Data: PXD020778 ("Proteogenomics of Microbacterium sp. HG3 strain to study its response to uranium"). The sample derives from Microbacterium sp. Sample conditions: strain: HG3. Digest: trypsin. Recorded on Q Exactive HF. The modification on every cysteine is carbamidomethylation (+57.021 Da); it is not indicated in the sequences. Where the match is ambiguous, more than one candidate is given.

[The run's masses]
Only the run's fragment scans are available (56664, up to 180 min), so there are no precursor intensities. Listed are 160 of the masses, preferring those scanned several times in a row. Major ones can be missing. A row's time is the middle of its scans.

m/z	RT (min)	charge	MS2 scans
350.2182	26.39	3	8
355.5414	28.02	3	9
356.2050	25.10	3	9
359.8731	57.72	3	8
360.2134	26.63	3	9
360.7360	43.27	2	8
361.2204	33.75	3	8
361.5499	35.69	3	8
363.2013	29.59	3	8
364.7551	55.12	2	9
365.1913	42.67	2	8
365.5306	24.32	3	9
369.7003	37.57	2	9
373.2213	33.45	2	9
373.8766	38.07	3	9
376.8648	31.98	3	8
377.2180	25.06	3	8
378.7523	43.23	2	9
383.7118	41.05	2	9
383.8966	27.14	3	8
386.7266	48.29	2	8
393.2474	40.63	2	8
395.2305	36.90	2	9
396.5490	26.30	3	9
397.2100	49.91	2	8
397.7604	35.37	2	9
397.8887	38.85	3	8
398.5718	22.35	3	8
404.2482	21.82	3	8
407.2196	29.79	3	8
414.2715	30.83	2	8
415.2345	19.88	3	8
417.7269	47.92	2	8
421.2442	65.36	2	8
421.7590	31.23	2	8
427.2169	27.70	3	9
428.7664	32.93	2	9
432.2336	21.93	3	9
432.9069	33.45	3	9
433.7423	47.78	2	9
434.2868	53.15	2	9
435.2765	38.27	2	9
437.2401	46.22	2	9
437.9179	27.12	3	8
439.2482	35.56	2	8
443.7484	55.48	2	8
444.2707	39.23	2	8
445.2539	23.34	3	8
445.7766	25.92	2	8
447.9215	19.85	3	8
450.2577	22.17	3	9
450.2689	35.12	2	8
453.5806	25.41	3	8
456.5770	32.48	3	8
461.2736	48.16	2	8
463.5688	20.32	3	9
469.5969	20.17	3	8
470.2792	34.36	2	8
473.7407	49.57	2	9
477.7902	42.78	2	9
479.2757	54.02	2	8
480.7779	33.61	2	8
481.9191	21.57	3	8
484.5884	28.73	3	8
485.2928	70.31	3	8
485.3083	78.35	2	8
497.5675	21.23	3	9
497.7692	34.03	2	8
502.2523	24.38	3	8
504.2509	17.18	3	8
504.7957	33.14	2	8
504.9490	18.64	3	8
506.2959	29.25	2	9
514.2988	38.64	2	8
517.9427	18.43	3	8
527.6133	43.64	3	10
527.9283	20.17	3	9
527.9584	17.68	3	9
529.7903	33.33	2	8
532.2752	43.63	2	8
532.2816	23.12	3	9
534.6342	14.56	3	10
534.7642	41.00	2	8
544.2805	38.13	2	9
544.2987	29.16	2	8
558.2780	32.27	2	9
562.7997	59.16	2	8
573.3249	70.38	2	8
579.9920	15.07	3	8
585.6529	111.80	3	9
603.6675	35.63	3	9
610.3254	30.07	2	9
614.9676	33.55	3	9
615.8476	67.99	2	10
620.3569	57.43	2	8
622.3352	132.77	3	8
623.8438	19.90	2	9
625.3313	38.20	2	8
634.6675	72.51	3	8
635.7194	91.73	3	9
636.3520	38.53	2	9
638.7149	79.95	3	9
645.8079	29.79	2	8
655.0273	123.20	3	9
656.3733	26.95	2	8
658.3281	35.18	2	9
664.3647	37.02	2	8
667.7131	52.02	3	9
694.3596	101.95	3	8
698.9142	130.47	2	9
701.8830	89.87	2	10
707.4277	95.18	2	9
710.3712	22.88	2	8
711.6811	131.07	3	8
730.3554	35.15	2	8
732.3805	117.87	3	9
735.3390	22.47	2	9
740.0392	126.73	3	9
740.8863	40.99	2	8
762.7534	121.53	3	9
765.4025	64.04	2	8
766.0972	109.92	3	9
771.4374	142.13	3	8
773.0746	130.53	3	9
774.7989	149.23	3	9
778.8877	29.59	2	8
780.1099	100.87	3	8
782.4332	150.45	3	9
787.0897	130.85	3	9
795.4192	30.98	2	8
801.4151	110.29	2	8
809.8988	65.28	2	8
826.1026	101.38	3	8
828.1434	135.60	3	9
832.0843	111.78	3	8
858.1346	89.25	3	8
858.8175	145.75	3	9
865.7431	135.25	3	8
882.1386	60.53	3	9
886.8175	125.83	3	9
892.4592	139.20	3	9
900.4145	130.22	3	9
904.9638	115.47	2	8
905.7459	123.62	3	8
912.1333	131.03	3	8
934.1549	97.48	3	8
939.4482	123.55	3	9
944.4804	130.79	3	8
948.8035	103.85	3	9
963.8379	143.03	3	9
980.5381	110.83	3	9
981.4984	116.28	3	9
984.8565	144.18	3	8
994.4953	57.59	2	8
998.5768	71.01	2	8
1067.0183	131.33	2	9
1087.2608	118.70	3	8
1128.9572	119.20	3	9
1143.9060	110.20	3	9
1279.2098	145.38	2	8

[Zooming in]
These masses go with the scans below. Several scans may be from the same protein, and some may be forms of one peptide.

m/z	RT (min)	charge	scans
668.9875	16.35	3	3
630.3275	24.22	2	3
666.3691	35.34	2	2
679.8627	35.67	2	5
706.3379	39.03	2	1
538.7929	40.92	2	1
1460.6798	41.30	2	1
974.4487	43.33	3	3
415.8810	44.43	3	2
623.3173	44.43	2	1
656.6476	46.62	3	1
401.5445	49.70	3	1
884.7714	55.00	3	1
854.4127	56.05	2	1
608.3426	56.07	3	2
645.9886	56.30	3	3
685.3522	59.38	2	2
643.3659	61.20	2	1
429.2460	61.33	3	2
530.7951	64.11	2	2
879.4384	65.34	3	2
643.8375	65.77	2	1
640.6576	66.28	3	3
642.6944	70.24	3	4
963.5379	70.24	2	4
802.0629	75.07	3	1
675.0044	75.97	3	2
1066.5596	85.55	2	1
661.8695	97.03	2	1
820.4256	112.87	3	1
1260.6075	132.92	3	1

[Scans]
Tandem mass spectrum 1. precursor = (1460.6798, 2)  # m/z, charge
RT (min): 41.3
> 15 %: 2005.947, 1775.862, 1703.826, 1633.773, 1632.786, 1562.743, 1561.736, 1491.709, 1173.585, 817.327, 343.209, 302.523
Annotated peaks: 343.209 = y3, 817.327 = b7, 1173.585 = y12, 1561.736 = y16, 1562.743 = y16 M+1, 1632.786 = y17, 1703.826 = y18
Proposed sequence: SDNKENEVTEAAAATSETAAGTTQAEPAR
Certainty: toss-up, 60%
Competing matches: none close
From: Small ribosomal subunit protein uS5 (rpsE, A0A4Y4B1K9, Microbacterium maritypicum), if the peptide is right

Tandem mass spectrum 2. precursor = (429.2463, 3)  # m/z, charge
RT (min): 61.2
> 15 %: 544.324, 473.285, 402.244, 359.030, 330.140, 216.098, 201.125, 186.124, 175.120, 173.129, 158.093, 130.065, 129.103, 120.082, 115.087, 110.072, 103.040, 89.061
Annotated peaks: 158.093 = y1-17, 173.129 = internal LS-28, 175.120 = y1, 201.125 = internal LS, 216.098 = b2, 330.140 = b3, 402.244 = y3, 473.285 = y4, 544.324 = y5
Proposed sequence: SQNVLSLAAQVR
Certainty: near certain, 99%
Competing matches: none close
From: DEAD/DEAH box helicase (NMQ05_10520, A0ACD4B272, Microbacterium maritypicum)

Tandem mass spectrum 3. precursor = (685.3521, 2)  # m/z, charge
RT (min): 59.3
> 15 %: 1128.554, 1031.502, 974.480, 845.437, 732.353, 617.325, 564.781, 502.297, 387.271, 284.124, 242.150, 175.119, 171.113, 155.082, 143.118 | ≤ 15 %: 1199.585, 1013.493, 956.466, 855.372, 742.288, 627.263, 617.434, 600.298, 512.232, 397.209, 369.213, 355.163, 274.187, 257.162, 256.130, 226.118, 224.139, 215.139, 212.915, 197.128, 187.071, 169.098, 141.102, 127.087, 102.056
Annotated peaks: 102.056 = immonium E, 127.087 = internal PG-28, 141.102 = internal AP-28, 143.118 = a2, 155.082 = internal PG, 169.098 = internal AP, 171.113 = b2, 175.119 = y1, 187.071 = internal GE, 224.139 = b3-18, 226.118 = internal APG, 242.150 = b3, 257.162 = y2-17, 274.187 = y2, 284.124 = internal PGE, 355.163 = internal APGE, 387.271 = y3, 397.209 = internal PGEI, 502.297 = y4, 512.232 = internal PGEID, 564.781 = y10^2, 600.298 = y11^2, 617.325 = y5, 627.263 = internal PGEIDD, 732.353 = y6, 845.437 = y7, 956.466 = y8-18, 974.480 = y8, 1013.493 = y9-18, 1031.502 = y9, 1128.554 = y10, 1199.585 = y11
Proposed sequence: GLAPGEIDDDIVR
Certainty: near certain, 99%
Competing matches: none close
From: a variant or close relative of DEAD/DEAH box helicase (NMQ05_10520, A0ACD4B272, Microbacterium maritypicum)

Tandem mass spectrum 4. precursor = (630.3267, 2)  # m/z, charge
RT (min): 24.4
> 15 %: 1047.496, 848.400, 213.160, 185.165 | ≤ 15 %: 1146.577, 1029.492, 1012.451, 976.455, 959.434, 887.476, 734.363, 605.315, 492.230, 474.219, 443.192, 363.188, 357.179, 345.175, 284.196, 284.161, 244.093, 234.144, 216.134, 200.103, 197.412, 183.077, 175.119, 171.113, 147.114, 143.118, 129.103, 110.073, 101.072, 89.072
Annotated peaks: 101.072 = immonium Q, 129.103 = y1-18, 143.118 = internal VA-28, 147.114 = y1, 171.113 = internal VA, 185.165 = a2, 200.103 = internal AQ, 213.160 = b2, 216.134 = y2-18, 234.144 = y2, 244.093 = internal NE, 284.196 = b3, 345.175 = y3-18, 357.179 = internal NEL, 363.188 = y3, 443.192 = internal AQNE, 474.219 = y4-18, 492.230 = y4, 605.315 = y5, 734.363 = y6, 848.400 = y7, 959.434 = y8-17, 976.455 = y8, 1029.492 = y9-18, 1047.496 = y9, 1146.577 = y10
Proposed sequence: LVAQNELEESK
Certainty: near certain, 99%
Competing matches: none close
From: DEAD/DEAH box helicase (NMQ05_10520, A0ACD4B272, Microbacterium maritypicum)

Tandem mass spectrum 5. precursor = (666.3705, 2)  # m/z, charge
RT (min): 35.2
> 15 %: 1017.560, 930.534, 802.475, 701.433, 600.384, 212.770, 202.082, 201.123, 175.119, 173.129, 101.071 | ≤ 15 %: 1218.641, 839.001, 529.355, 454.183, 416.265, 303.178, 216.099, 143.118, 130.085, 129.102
Annotated peaks: 101.071 = immonium Q, 173.129 = a2, 175.119 = y1, 201.123 = b2, 202.082 = internal SN, 216.099 = internal SQ, 303.178 = y2, 416.265 = y3, 529.355 = y4, 600.384 = y5, 701.433 = y6, 802.475 = y7, 930.534 = y8, 1017.560 = y9, 1218.641 = y11
Proposed sequence: LSNSQTTALLQR
Certainty: near certain, 99%
Competing matches: none close

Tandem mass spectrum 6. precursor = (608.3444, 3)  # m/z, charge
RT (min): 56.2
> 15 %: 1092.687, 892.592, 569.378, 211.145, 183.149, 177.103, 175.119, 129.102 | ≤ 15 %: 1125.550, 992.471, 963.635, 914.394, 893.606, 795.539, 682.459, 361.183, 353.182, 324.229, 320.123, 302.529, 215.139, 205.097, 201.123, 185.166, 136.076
Annotated peaks: 175.119 = y1, 183.149 = internal PL-28, 211.145 = internal PL, 324.229 = internal PLI, 569.378 = y5, 682.459 = y6, 795.539 = y7, 892.592 = y8, 914.394 = b8-17, 963.635 = y9, 1092.687 = y10
Proposed sequence: TSRRDDEAPLIPILAR
Certainty: very likely, 90%
Competing matches: none close
From: DEAD/DEAH box helicase (NMQ05_10520, A0ACD4B272, Microbacterium maritypicum)

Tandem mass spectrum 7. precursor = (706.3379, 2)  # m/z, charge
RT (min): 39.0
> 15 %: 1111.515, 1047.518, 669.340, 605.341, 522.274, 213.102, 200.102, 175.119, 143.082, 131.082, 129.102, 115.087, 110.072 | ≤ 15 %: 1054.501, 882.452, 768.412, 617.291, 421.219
Annotated peaks: 115.087 = a2, 143.082 = b2, 175.119 = y1, 200.102 = b3, 421.219 = y3, 522.274 = y4, 605.341 = y5-64, 669.340 = y5, 768.412 = y6, 882.452 = y7, 1047.518 = y10-64, 1054.501 = y9, 1111.515 = y10
Proposed sequence: AAGTGGDNVFTM[+15.9949]VR
Certainty: near certain, 99%
Competing matches: none close
From: DEAD/DEAH box helicase (NMQ05_10520, A0ACD4B272, Microbacterium maritypicum)

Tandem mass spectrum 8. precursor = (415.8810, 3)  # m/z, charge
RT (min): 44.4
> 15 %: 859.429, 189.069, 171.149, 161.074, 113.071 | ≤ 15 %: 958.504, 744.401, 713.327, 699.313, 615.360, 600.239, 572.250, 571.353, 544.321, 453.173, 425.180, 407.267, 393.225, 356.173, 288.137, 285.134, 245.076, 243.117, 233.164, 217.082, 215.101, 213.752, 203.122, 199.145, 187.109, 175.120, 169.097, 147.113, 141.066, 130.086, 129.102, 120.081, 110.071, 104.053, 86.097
Annotated peaks: 86.097 = immonium L/I, 104.053 = immonium M, 110.071 = immonium H, 120.081 = immonium F, 129.102 = y1-18, 130.086 = y1-17, 147.113 = y1, 161.074 = a2, 189.069 = b2, 288.137 = b3, 356.173 = internal AHF, 407.267 = y3, 453.173 = internal DEAH, 544.321 = y4, 615.360 = y5, 744.401 = y6, 859.429 = y7, 958.504 = y8
Proposed sequence: GMVVDEAHFIK
Certainty: near certain, 99%
Competing matches: none close
From: DEAD/DEAH box helicase (NMQ05_10520, A0ACD4B272, Microbacterium maritypicum)

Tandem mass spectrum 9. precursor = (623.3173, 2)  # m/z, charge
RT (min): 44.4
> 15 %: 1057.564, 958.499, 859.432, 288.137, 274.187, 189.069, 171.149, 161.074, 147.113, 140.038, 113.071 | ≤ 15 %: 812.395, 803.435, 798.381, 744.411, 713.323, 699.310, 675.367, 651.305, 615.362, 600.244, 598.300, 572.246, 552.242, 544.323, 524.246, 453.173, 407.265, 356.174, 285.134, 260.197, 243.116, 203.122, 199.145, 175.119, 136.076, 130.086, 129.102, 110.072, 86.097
Same neutral mass as scan 8, in a different charge state and at about the same time. Shared peaks include scan 8's b3, y1, y3, y4, y5, y6, y7 and y8.
Annotated peaks: 86.097 = immonium L/I, 110.072 = immonium H, 129.102 = y1-18, 130.086 = y1-17, 147.113 = y1, 161.074 = a2, 171.149 = internal VV-28, 189.069 = b2, 199.145 = internal VV, 260.197 = y2, 285.134 = internal HF, 288.137 = b3, 356.174 = internal AHF, 407.265 = y3, 453.173 = internal DEAH, 544.323 = y4, 615.362 = y5, 744.411 = y6, 859.432 = y7, 958.499 = y8, 1057.564 = y9
Proposed sequence: GMVVDEAHFIK
Certainty: near certain, 99%
Competing matches: none close
From: DEAD/DEAH box helicase (NMQ05_10520, A0ACD4B272, Microbacterium maritypicum)

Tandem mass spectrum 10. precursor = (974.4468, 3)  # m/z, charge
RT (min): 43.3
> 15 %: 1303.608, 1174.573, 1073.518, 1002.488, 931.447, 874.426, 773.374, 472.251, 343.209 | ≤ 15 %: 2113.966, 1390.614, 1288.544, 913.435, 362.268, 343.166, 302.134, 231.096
Annotated peaks: 231.096 = internal TE, 302.134 = internal TEA, 343.209 = y3, 472.251 = y4, 773.374 = y7, 874.426 = y8, 913.435 = y9-18, 931.447 = y9, 1002.488 = y10, 1073.518 = y11, 1174.573 = y12, 1288.544 = b12, 1303.608 = y13
Proposed sequence: SDNKENEVTEAAAATSETAAGTTQ[+0.9840]AEPAR
Certainty: very likely, 85%
Competing matches: none close
From: Small ribosomal subunit protein uS5 (rpsE, A0A4Y4B1K9, Microbacterium maritypicum)

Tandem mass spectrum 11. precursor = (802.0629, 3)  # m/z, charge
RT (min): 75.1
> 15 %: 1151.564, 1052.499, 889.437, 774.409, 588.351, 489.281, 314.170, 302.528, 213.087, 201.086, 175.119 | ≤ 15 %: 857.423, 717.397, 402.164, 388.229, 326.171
Annotated peaks: 175.119 = y1, 201.086 = b2, 213.087 = internal DP, 314.170 = b3, 326.171 = internal PDL, 388.229 = y4, 489.281 = y5, 588.351 = y6, 774.409 = y8, 889.437 = y9, 1052.499 = y10, 1151.564 = y11
Proposed sequence: AELAAASAGDPDLAVYDGEVTAAAR
Certainty: very likely, 90%
Competing matches: none close

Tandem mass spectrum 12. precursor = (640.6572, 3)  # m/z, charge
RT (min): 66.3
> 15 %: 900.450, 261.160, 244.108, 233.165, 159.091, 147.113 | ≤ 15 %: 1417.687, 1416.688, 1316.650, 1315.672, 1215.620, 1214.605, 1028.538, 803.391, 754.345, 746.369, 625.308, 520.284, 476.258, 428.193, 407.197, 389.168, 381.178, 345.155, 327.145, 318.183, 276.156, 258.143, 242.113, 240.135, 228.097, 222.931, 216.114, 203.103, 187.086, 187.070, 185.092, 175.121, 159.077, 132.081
Annotated peaks: 147.113 = y1, 159.077 = internal TG, 159.091 = immonium W, 185.092 = internal TT-18, 187.070 = internal GE, 203.103 = internal TT, 216.114 = internal GW-28, 233.165 = a2, 244.108 = internal GW, 258.143 = y2-18, 261.160 = b2, 276.156 = y2, 318.183 = b3, 327.145 = internal GWT-18, 345.155 = internal GWT, 381.178 = internal PGPE, 389.168 = internal TTGE, 407.197 = y3, 520.284 = y4, 746.369 = y6, 803.391 = y7, 900.450 = y8, 1028.538 = y9, 1214.605 = y11, 1315.672 = y12, 1416.688 = y13, 1417.687 = y13 M+1
Proposed sequence: FLGWTTGEKPGPELMEK
Certainty: near certain, 99%
Competing matches: none close
From: DEAD/DEAH box helicase (NMQ05_10520, A0ACD4B272, Microbacterium maritypicum)

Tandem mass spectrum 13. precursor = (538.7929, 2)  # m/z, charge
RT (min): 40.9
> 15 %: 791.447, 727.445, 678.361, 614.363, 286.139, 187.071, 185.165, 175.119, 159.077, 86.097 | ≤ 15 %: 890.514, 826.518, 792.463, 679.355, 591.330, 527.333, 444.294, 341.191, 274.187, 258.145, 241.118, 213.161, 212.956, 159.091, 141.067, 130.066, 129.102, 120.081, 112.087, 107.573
Annotated peaks: 86.097 = immonium L/I, 112.087 = immonium R-17, 159.077 = a2, 175.119 = y1, 185.165 = internal VI-28, 187.071 = b2, 213.161 = internal VI, 258.145 = a3, 274.187 = y2, 286.139 = b3, 444.294 = y4, 527.333 = y5-64, 591.330 = y5, 614.363 = y6-64, 678.361 = y6, 727.445 = y7-64, 791.447 = y7, 826.518 = y8-64, 890.514 = y8
Proposed sequence: DAVISM[+15.9949]GIVR
Certainty: near certain, 99%
Competing matches: none close
From: DEAD/DEAH box helicase (NMQ05_10520, A0ACD4B272, Microbacterium maritypicum)

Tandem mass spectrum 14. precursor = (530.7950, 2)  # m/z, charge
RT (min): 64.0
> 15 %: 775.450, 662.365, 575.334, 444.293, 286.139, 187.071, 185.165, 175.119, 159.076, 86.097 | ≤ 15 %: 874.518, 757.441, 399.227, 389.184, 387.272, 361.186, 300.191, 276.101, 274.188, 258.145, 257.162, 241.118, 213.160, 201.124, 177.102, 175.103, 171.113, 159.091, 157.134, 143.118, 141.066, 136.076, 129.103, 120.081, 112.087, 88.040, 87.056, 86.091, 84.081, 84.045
Relative to scan 13, the neutral mass is about 16.00 Da lighter. Recurring here: scan 13's b2, b3, y1, y2 and y4. Moved by the same mass: that scan's y5 to 575.334, y6 to 662.365, y7 to 775.450, y8 to 874.518.
Annotated peaks: 86.097 = immonium L/I, 88.040 = a1, 112.087 = immonium R-17, 143.118 = internal AV-28, 159.076 = a2, 171.113 = internal AV, 175.119 = y1, 185.165 = internal VI-28, 187.071 = b2, 201.124 = internal IS, 213.160 = internal VI, 257.162 = y2-17, 258.145 = a3, 274.188 = y2, 276.101 = internal SMG, 286.139 = b3, 300.191 = internal VIS, 387.272 = y3, 389.184 = internal ISMG, 399.227 = b4, 444.293 = y4, 575.334 = y5, 662.365 = y6, 757.441 = y7-18, 775.450 = y7, 874.518 = y8
Proposed sequence: DAVISMGIVR
Certainty: near certain, 99%
Competing matches: none close
From: DEAD/DEAH box helicase (NMQ05_10520, A0ACD4B272, Microbacterium maritypicum)

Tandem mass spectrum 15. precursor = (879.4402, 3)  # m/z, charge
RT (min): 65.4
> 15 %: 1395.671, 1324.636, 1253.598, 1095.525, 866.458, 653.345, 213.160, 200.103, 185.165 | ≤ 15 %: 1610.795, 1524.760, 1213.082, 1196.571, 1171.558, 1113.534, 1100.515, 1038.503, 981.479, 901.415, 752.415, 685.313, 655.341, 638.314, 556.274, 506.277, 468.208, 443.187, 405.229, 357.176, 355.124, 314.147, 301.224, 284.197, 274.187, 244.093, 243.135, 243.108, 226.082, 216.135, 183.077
Against scan 4, the neutral mass is about 1376.66 Da heavier. Recurring here: that scan's b2 and b3. Moved by the same mass: scan 4's y2 to 1610.795 (y16 here).
Annotated peaks: 185.165 = a2, 200.103 = internal AQ, 213.160 = b2, 216.135 = internal SK, 226.082 = internal NE-18, 243.108 = internal QN, 243.135 = internal EL, 244.093 = internal NE, 274.187 = y2, 284.197 = b3, 314.147 = internal AQN, 357.176 = internal NEL, 405.229 = y3, 443.187 = internal AQNE, 506.277 = y4, 638.314 = b6-17, 653.345 = y5, 655.341 = b6, 752.415 = y6, 866.458 = y7, 981.479 = y8, 1038.503 = y9, 1095.525 = y10, 1113.534 = b10, 1196.571 = y11, 1253.598 = y12, 1324.636 = y13, 1395.671 = y14, 1524.760 = b15-17, 1610.795 = y16
Proposed sequence: LVAQNELEESKAAGTGGDNVFTMVR
Certainty: near certain, 99%
Competing matches: none close
From: DEAD/DEAH box helicase (NMQ05_10520, A0ACD4B272, Microbacterium maritypicum)

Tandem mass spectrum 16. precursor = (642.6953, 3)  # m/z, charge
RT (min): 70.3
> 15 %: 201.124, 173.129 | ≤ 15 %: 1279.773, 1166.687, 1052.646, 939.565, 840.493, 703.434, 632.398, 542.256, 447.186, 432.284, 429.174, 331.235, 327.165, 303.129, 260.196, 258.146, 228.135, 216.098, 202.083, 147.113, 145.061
Annotated peaks: 145.061 = internal GS, 147.113 = y1, 173.129 = a2, 201.124 = b2, 202.083 = internal SN, 216.098 = internal NT, 228.135 = internal IN, 258.146 = b3, 260.196 = y2, 303.129 = internal SNT, 327.165 = b4-18, 331.235 = y3, 432.284 = y4, 632.398 = y6, 703.434 = y7, 840.493 = y8, 939.565 = y9, 1052.646 = y10, 1166.687 = y11, 1279.773 = y12
Proposed sequence: SLGSSNTINIVHATVTALK
Certainty: near certain, 99%
Competing matches: none close
From: Small ribosomal subunit protein uS5 (rpsE, A0A4Y4B1K9, Microbacterium maritypicum)

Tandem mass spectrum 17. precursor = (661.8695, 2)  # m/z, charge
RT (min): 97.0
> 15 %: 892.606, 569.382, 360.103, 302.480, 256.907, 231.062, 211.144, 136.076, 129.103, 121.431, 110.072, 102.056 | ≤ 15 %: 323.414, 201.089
Annotated peaks: 102.056 = immonium E, 201.089 = internal EA, 211.144 = internal PL, 231.062 = b2, 360.103 = b3, 569.382 = y5, 892.606 = y8
Proposed sequence: DDEAPLIPILAR
Certainty: very likely, 90%
Competing matches: none close
From: DEAD/DEAH box helicase (NMQ05_10520, A0ACD4B272, Microbacterium maritypicum)

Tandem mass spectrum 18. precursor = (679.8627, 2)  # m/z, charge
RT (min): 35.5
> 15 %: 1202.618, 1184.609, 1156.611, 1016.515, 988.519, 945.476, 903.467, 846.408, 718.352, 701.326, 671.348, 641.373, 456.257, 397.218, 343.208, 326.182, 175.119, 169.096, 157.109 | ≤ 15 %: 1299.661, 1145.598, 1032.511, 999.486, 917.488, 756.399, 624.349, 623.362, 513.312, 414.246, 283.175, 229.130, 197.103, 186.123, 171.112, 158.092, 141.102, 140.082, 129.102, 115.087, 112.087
Annotated peaks: 112.087 = immonium R-17, 141.102 = internal AP-28, 157.109 = y1-18, 158.092 = y1-17, 169.096 = internal AP, 171.112 = internal GL, 175.119 = y1, 197.103 = b2-17, 229.130 = y2-17, 326.182 = y3-17, 343.208 = y3, 397.218 = y4-17, 414.246 = y4, 456.257 = b4, 513.312 = y5, 624.349 = y6-17, 641.373 = y6, 671.348 = p-17^2, 701.326 = b6-17, 718.352 = b6, 756.399 = y7, 846.408 = b7, 903.467 = y8, 917.488 = a8, 945.476 = b8, 988.519 = a9, 999.486 = b9-17, 1016.515 = b9, 1032.511 = y9, 1145.598 = y10, 1156.611 = a11, 1184.609 = b11, 1202.618 = y11
Proposed sequence: RGLEFDQVAPAR
Certainty: near certain, 99%
Competing matches: none close
From: Small ribosomal subunit protein uS5 (rpsE, A0A4Y4B1K9, Microbacterium maritypicum)

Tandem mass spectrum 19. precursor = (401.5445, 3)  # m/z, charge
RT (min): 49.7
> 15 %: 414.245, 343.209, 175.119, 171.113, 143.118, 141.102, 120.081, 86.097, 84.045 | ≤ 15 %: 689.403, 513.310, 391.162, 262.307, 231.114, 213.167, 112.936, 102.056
Against scan 18, the neutral mass is about 156.10 Da lighter. Shared peaks include that scan's y1, y3, y4 and y5.
Annotated peaks: 84.045 = immonium E-18, 86.097 = immonium L/I, 102.056 = immonium E, 120.081 = immonium F, 143.118 = a2, 171.113 = b2, 175.119 = y1, 343.209 = y3, 391.162 = internal FDQ, 414.245 = y4, 513.310 = y5
Proposed sequence: GLEFDQVAPAR
Certainty: near certain, 99%
Competing matches: none close
From: Small ribosomal subunit protein uS5 (rpsE, A0A4Y4B1K9, Microbacterium maritypicum)

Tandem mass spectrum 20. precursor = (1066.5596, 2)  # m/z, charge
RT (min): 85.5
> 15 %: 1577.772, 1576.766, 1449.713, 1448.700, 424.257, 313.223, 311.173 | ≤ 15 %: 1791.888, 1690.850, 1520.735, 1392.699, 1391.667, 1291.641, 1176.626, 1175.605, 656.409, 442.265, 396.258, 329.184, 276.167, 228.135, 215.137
Annotated peaks: none made
Proposed sequence: unidentified
Some peaks fit a peptide that may have been co-isolated: IGGLTIGAGTDTASEMGPLITR (2+), giving 228.135 = b3, 276.167 = y2, 442.265 = b5, 656.409 = y6, 1175.605 = y11, 1448.700 = y14, 1576.766 = y16

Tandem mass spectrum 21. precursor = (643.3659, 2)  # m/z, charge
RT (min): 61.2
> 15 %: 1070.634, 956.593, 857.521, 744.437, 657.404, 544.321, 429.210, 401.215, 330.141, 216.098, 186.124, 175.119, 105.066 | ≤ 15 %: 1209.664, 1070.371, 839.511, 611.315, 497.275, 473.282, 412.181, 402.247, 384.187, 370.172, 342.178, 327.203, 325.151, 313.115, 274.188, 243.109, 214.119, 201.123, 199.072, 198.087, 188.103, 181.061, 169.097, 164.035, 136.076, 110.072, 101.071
The same neutral mass as scan 2, in a different charge state and at about the same time. The peaks in common include scan 2's b2, b3, y1, y3, y4 and y5.
Annotated peaks: 101.071 = immonium Q, 175.119 = y1, 186.124 = internal NV-28, 188.103 = a2, 198.087 = b2-18, 199.072 = b2-17, 201.123 = internal LS, 214.119 = internal NV, 216.098 = b2, 243.109 = internal QN, 274.188 = y2, 313.115 = b3-17, 327.203 = internal NVL, 330.141 = b3, 342.178 = internal QNV, 401.215 = a4, 402.247 = y3, 412.181 = b4-17, 429.210 = b4, 473.282 = y4, 544.321 = y5, 611.315 = b6-18, 657.404 = y6, 744.437 = y7, 839.511 = y8-18, 857.521 = y8, 956.593 = y9, 1070.634 = y10
Proposed sequence: SQNVLSLAAQVR
Certainty: near certain, 99%
Competing matches: none close
From: DEAD/DEAH box helicase (NMQ05_10520, A0ACD4B272, Microbacterium maritypicum)

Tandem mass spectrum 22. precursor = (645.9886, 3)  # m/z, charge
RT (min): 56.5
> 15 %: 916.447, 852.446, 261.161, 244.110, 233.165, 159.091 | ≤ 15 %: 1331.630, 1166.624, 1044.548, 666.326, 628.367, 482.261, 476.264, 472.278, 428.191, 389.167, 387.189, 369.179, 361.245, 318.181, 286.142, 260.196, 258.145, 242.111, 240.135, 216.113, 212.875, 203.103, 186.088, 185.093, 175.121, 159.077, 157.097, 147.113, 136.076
Compared with scan 12, this peptide measures about 15.99 Da heavier. Recurring here: scan 12's b2, b3 and y1. Shifted by that mass: that scan's y8 to 916.447, y9 to 1044.548.
Annotated peaks: 147.113 = y1, 159.077 = internal TG, 159.091 = immonium W, 185.093 = internal TT-18, 203.103 = internal TT, 216.113 = internal GW-28, 233.165 = a2, 244.110 = internal GW, 258.145 = y2-18, 261.161 = b2, 318.181 = b3, 389.167 = internal TTGE, 472.278 = y4-64, 666.326 = y12^2, 852.446 = y8-64, 916.447 = y8, 1044.548 = y9, 1331.630 = y12
Proposed sequence: FLGWTTGEKPGPELM[+15.9949]EK
Certainty: very likely, 90%
Competing matches: none close
From: DEAD/DEAH box helicase (NMQ05_10520, A0ACD4B272, Microbacterium maritypicum)

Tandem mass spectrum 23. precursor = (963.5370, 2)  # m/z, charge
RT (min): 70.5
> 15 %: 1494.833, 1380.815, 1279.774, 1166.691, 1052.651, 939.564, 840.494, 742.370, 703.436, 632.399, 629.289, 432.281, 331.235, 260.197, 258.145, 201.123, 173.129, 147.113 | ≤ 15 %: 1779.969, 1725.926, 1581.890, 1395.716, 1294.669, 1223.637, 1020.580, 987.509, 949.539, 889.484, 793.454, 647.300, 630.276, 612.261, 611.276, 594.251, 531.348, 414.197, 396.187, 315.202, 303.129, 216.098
The same neutral mass as scan 16, in a different charge state and at about the same time. Shared peaks include that scan's y4, y6, y7, y8, y9, y10, y11 and y12.
Annotated peaks: 147.113 = y1, 173.129 = a2, 201.123 = b2, 216.098 = internal NT, 258.145 = b3, 260.197 = y2, 303.129 = internal SNT, 331.235 = y3, 414.197 = b5-18, 432.281 = y4, 531.348 = y5, 629.289 = b7-18, 630.276 = b7-17, 632.399 = y6, 647.300 = b7, 703.436 = y7, 742.370 = b8-18, 840.494 = y8, 939.564 = y9, 987.509 = b10, 1052.651 = y10, 1166.691 = y11, 1223.637 = b12, 1279.774 = y12, 1294.669 = b13, 1380.815 = y13, 1395.716 = b14, 1581.890 = y15, 1779.969 = b18
Proposed sequence: SLGSSNTINIVHATVTALK
Certainty: near certain, 99%
Competing matches: none close
From: Small ribosomal subunit protein uS5 (rpsE, A0A4Y4B1K9, Microbacterium maritypicum)

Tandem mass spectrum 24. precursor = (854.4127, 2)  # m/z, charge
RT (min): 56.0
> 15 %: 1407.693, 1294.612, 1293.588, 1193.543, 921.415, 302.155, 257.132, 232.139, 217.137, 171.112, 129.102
Annotated peaks: 171.112 = b2, 232.139 = y2, 302.155 = b3, 921.415 = y9, 1293.588 = y13
Proposed sequence: VAMLTGDVDSTAESVGR
Certainty: very likely, 90%
Competing matches: none close

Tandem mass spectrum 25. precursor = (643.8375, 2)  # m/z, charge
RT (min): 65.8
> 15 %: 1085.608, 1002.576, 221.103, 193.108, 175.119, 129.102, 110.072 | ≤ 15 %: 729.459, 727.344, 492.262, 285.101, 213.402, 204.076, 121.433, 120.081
Annotated peaks: 110.072 = immonium H, 175.119 = y1, 221.103 = b2-64, 285.101 = b2, 729.459 = y7, 1002.576 = y9, 1085.608 = y10-64
Proposed sequence: HM[+15.9949]SWLASIGLR
Certainty: very likely, 90%
Competing matches: none close
From: DEAD/DEAH box helicase (NMQ05_10520, A0ACD4B272, Microbacterium maritypicum)

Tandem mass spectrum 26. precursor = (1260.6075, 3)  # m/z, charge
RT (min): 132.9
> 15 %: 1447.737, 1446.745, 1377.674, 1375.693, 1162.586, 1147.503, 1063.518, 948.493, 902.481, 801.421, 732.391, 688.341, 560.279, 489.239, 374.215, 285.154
Annotated peaks: 285.154 = b3, 374.215 = y3, 489.239 = y4, 560.279 = y5, 688.341 = y6, 801.421 = y7, 948.493 = y8, 1063.518 = y9, 1162.586 = y10, 1375.693 = y13, 1446.745 = y14, 1447.737 = y14 M+1
Proposed sequence: GQVEGYLDDAVTGLDIVAGSDGQAAGGVVDFLQADAQR with an M+2 precursor
Certainty: toss-up, 50%
Competing matches: GQVEGYLDDAVTGLDIVAGSDGQ[+0.9840]AAGGVVDFLQADAQR with an M+1 precursor [long shot, 35%]
A deamidated peptide is hard to tell from a heavier isotope of the unmodified one.

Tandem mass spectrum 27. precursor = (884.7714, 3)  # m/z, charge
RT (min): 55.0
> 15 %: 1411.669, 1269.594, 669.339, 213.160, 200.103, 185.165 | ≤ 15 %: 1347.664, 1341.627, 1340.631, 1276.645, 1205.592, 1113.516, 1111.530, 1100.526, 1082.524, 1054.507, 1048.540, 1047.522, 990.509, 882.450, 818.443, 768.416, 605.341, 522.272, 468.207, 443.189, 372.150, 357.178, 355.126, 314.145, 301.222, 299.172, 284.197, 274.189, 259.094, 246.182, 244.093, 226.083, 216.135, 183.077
Compared with scan 15, the neutral mass is about 15.99 Da heavier. The peaks in common include that scan's b2, b3 and y2. Shifted by that mass: that scan's y4 to 522.272, y5 to 669.339, y7 to 882.450, y9 to 1054.507, y10 to 1111.530.
Annotated peaks: 185.165 = a2, 200.103 = internal AQ, 213.160 = b2, 216.135 = internal SK, 226.083 = internal NE-18, 244.093 = internal NE, 259.094 = internal EE, 274.189 = y2, 284.197 = b3, 299.172 = internal VAQ, 314.145 = internal AQN, 357.178 = internal NEL, 372.150 = internal QNE, 443.189 = internal AQNE, 522.272 = y4, 605.341 = y5-64, 669.339 = y5, 768.416 = b7, 882.450 = y7, 990.509 = y9-64, 1047.522 = y10-64, 1054.507 = y9, 1111.530 = y10, 1205.592 = y12-64, 1269.594 = y12, 1340.631 = y13, 1341.627 = y13 M+1, 1347.664 = y14-64, 1411.669 = y14
Proposed sequence: LVAQNELEESKAAGTGGDNVFTM[+15.9949]VR
Certainty: near certain, 99%
Competing matches: none close
From: DEAD/DEAH box helicase (NMQ05_10520, A0ACD4B272, Microbacterium maritypicum)

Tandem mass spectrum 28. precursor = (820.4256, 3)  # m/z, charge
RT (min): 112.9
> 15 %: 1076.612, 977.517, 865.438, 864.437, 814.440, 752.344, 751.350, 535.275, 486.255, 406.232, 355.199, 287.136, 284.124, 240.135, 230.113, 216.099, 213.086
Annotated peaks: 213.086 = b2-17, 216.099 = internal TN, 230.113 = b2, 284.124 = internal PDA, 287.136 = b3, 406.232 = y4, 535.275 = y5, 751.350 = y7, 814.440 = b8, 864.437 = y8, 865.438 = y8 M+1, 977.517 = y9
Proposed sequence: TQGSIIDVPDAVTNALLSEESATK
Certainty: very likely, 90%
Competing matches: none close

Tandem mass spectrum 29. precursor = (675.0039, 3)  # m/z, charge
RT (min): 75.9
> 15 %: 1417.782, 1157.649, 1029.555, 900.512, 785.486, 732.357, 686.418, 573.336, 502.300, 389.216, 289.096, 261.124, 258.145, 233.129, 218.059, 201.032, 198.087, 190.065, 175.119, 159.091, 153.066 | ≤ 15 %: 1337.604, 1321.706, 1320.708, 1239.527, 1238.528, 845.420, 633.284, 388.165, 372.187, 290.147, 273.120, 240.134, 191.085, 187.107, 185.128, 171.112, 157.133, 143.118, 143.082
Annotated peaks: 143.118 = internal AV-28, 157.133 = internal IA-28, 171.112 = internal AV, 175.119 = y1, 185.128 = internal IA, 187.107 = internal VS, 190.065 = a2, 218.059 = b2, 233.129 = internal PY-28, 240.134 = internal KE-18, 258.145 = internal KE, 261.124 = internal PY, 273.120 = y2-17, 289.096 = b3, 290.147 = y2, 372.187 = y3-17, 388.165 = b4, 389.216 = y3, 502.300 = y4, 573.336 = y5, 633.284 = internal PYKED, 686.418 = y6, 732.357 = internal PYKEDV, 785.486 = y7, 900.512 = y8, 1029.555 = y9, 1157.649 = y10, 1238.528 = b11, 1239.527 = b11 M+1, 1320.708 = y11, 1321.706 = y11 M+1, 1337.604 = b12, 1417.782 = y12
Proposed sequence: GCAVSMPYKEDVIALVDR
Certainty: near certain, 99%
Competing matches: none close

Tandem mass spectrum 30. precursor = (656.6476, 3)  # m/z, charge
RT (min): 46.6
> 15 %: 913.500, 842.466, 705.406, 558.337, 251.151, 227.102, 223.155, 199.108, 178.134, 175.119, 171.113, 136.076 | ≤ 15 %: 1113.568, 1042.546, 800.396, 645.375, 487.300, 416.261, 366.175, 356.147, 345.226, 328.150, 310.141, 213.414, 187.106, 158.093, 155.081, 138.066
Annotated peaks: 158.093 = y1-17, 171.113 = internal GI, 175.119 = y1, 223.155 = a2, 251.151 = b2, 345.226 = y3, 366.175 = b3, 416.261 = y4, 487.300 = y5, 558.337 = y6, 705.406 = y7, 842.466 = y8, 913.500 = y9, 1042.546 = y10
Proposed sequence: HIDVM[+15.9949]DQAEAHFAAAGIR
Certainty: very likely, 90%
Competing matches: none close
From: DEAD/DEAH box helicase (NMQ05_10520, A0ACD4B272, Microbacterium maritypicum)

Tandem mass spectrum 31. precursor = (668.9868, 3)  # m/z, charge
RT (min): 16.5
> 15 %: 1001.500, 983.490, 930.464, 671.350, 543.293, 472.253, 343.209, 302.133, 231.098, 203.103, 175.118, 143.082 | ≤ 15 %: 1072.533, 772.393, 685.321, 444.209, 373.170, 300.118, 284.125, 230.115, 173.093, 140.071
Annotated peaks: 143.082 = internal AA, 173.093 = internal AT, 175.118 = y1, 203.103 = a2, 230.115 = internal TQ, 231.098 = b2, 284.125 = b3-18, 302.133 = b3, 343.209 = y3, 373.170 = b4, 444.209 = b5, 472.253 = y4, 543.293 = y5, 671.350 = y6, 685.321 = b8-18, 772.393 = y7, 930.464 = y9, 983.490 = y10-18, 1001.500 = y10, 1072.533 = y11
Proposed sequence: TEAAAATSETAAGTTQAEPAR
Certainty: near certain, 99%
Competing matches: none close
From: Small ribosomal subunit protein uS5 (rpsE, A0A4Y4B1K9, Microbacterium maritypicum)

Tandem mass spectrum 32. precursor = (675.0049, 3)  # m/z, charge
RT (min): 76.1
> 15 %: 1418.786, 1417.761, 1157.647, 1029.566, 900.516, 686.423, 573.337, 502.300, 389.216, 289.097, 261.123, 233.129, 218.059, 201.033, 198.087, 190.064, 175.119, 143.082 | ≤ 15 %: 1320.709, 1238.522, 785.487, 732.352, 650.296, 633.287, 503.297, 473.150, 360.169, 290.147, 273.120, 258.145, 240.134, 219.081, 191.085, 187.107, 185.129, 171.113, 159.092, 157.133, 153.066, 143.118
Same precursor as scan 29 and at about the same time. Shared peaks include scan 29's y5, y6, y7, y8, y9, y10, y11 and y12.
Annotated peaks: 143.118 = internal AV-28, 157.133 = internal IA-28, 171.113 = internal AV, 175.119 = y1, 185.129 = internal IA, 187.107 = internal VS, 190.064 = a2, 191.085 = internal SM-28, 218.059 = b2, 219.081 = internal SM, 233.129 = internal PY-28, 240.134 = internal KE-18, 258.145 = internal KE, 261.123 = internal PY, 273.120 = y2-17, 289.097 = b3, 290.147 = y2, 389.216 = y3, 502.300 = y4, 573.337 = y5, 633.287 = internal PYKED, 686.423 = y6, 785.487 = y7, 900.516 = y8, 1029.566 = y9, 1157.647 = y10, 1238.522 = b11, 1320.709 = y11, 1417.761 = y12
Proposed sequence: GCAVSMPYKEDVIALVDR
Certainty: near certain, 99%
Competing matches: none close

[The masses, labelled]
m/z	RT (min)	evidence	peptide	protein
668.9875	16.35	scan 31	TEAAAATSETAAGTTQAEPAR	rpsE
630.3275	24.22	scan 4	LVAQNELEESK	DEAD/DEAH box helicase (A0ACD4B272)
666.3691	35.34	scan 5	LSNSQTTALLQR	-
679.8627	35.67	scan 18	RGLEFDQVAPAR	rpsE
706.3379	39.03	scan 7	AAGTGGDNVFTM[+15.9949]VR	DEAD/DEAH box helicase (A0ACD4B272)
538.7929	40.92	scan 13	DAVISM[+15.9949]GIVR	DEAD/DEAH box helicase (A0ACD4B272)
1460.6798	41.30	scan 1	SDNKENEVTEAAAATSETAAGTTQAEPAR (uncertain)	rpsE, if the peptide is right
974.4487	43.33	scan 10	SDNKENEVTEAAAATSETAAGTTQ[+0.9840]AEPAR	rpsE
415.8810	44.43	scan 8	GMVVDEAHFIK	DEAD/DEAH box helicase (A0ACD4B272)
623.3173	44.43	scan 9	GMVVDEAHFIK	DEAD/DEAH box helicase (A0ACD4B272)
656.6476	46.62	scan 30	HIDVM[+15.9949]DQAEAHFAAAGIR	DEAD/DEAH box helicase (A0ACD4B272)
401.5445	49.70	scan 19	GLEFDQVAPAR	rpsE
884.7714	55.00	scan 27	LVAQNELEESKAAGTGGDNVFTM[+15.9949]VR	DEAD/DEAH box helicase (A0ACD4B272)
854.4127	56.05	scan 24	VAMLTGDVDSTAESVGR	-
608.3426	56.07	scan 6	TSRRDDEAPLIPILAR	DEAD/DEAH box helicase (A0ACD4B272)
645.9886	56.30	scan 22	FLGWTTGEKPGPELM[+15.9949]EK	DEAD/DEAH box helicase (A0ACD4B272)
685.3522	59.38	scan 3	GLAPGEIDDDIVR	a variant or close relative of DEAD/DEAH box helicase (A0ACD4B272)
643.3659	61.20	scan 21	SQNVLSLAAQVR	DEAD/DEAH box helicase (A0ACD4B272)
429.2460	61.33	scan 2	SQNVLSLAAQVR	DEAD/DEAH box helicase (A0ACD4B272)
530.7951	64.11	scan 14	DAVISMGIVR	DEAD/DEAH box helicase (A0ACD4B272)
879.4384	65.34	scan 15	LVAQNELEESKAAGTGGDNVFTMVR	DEAD/DEAH box helicase (A0ACD4B272)
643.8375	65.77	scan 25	HM[+15.9949]SWLASIGLR	DEAD/DEAH box helicase (A0ACD4B272)
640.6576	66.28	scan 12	FLGWTTGEKPGPELMEK	DEAD/DEAH box helicase (A0ACD4B272)
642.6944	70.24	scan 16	SLGSSNTINIVHATVTALK	rpsE
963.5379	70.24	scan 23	SLGSSNTINIVHATVTALK	rpsE
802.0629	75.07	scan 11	AELAAASAGDPDLAVYDGEVTAAAR	-
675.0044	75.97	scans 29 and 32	GCAVSMPYKEDVIALVDR	-
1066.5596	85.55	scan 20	unassigned	-
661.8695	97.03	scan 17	DDEAPLIPILAR	DEAD/DEAH box helicase (A0ACD4B272)
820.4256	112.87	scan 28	TQGSIIDVPDAVTNALLSEESATK	-
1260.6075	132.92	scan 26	GQVEGYLDDAVTGLDIVAGSDGQAAGGVVDFLQADAQR with an M+2 precursor (uncertain)	-

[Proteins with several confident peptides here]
- Scans 2, 3, 4, 6, 7, 8, 9, 12, 13, 14, 15, 17, 21, 22, 25, 27 and 30: 12 peptides of DEAD/DEAH box helicase (NMQ05_10520, A0ACD4B272, Microbacterium maritypicum) or of its close relatives.
- Scans 10, 16, 18, 19, 23 and 31: 5 peptides of Small ribosomal subunit protein uS5 (rpsE, A0A4Y4B1K9, Microbacterium maritypicum). These scans cover residues 2-30, 176-194 and 206-217 of its 233 residues. Scan 1 may belong here too.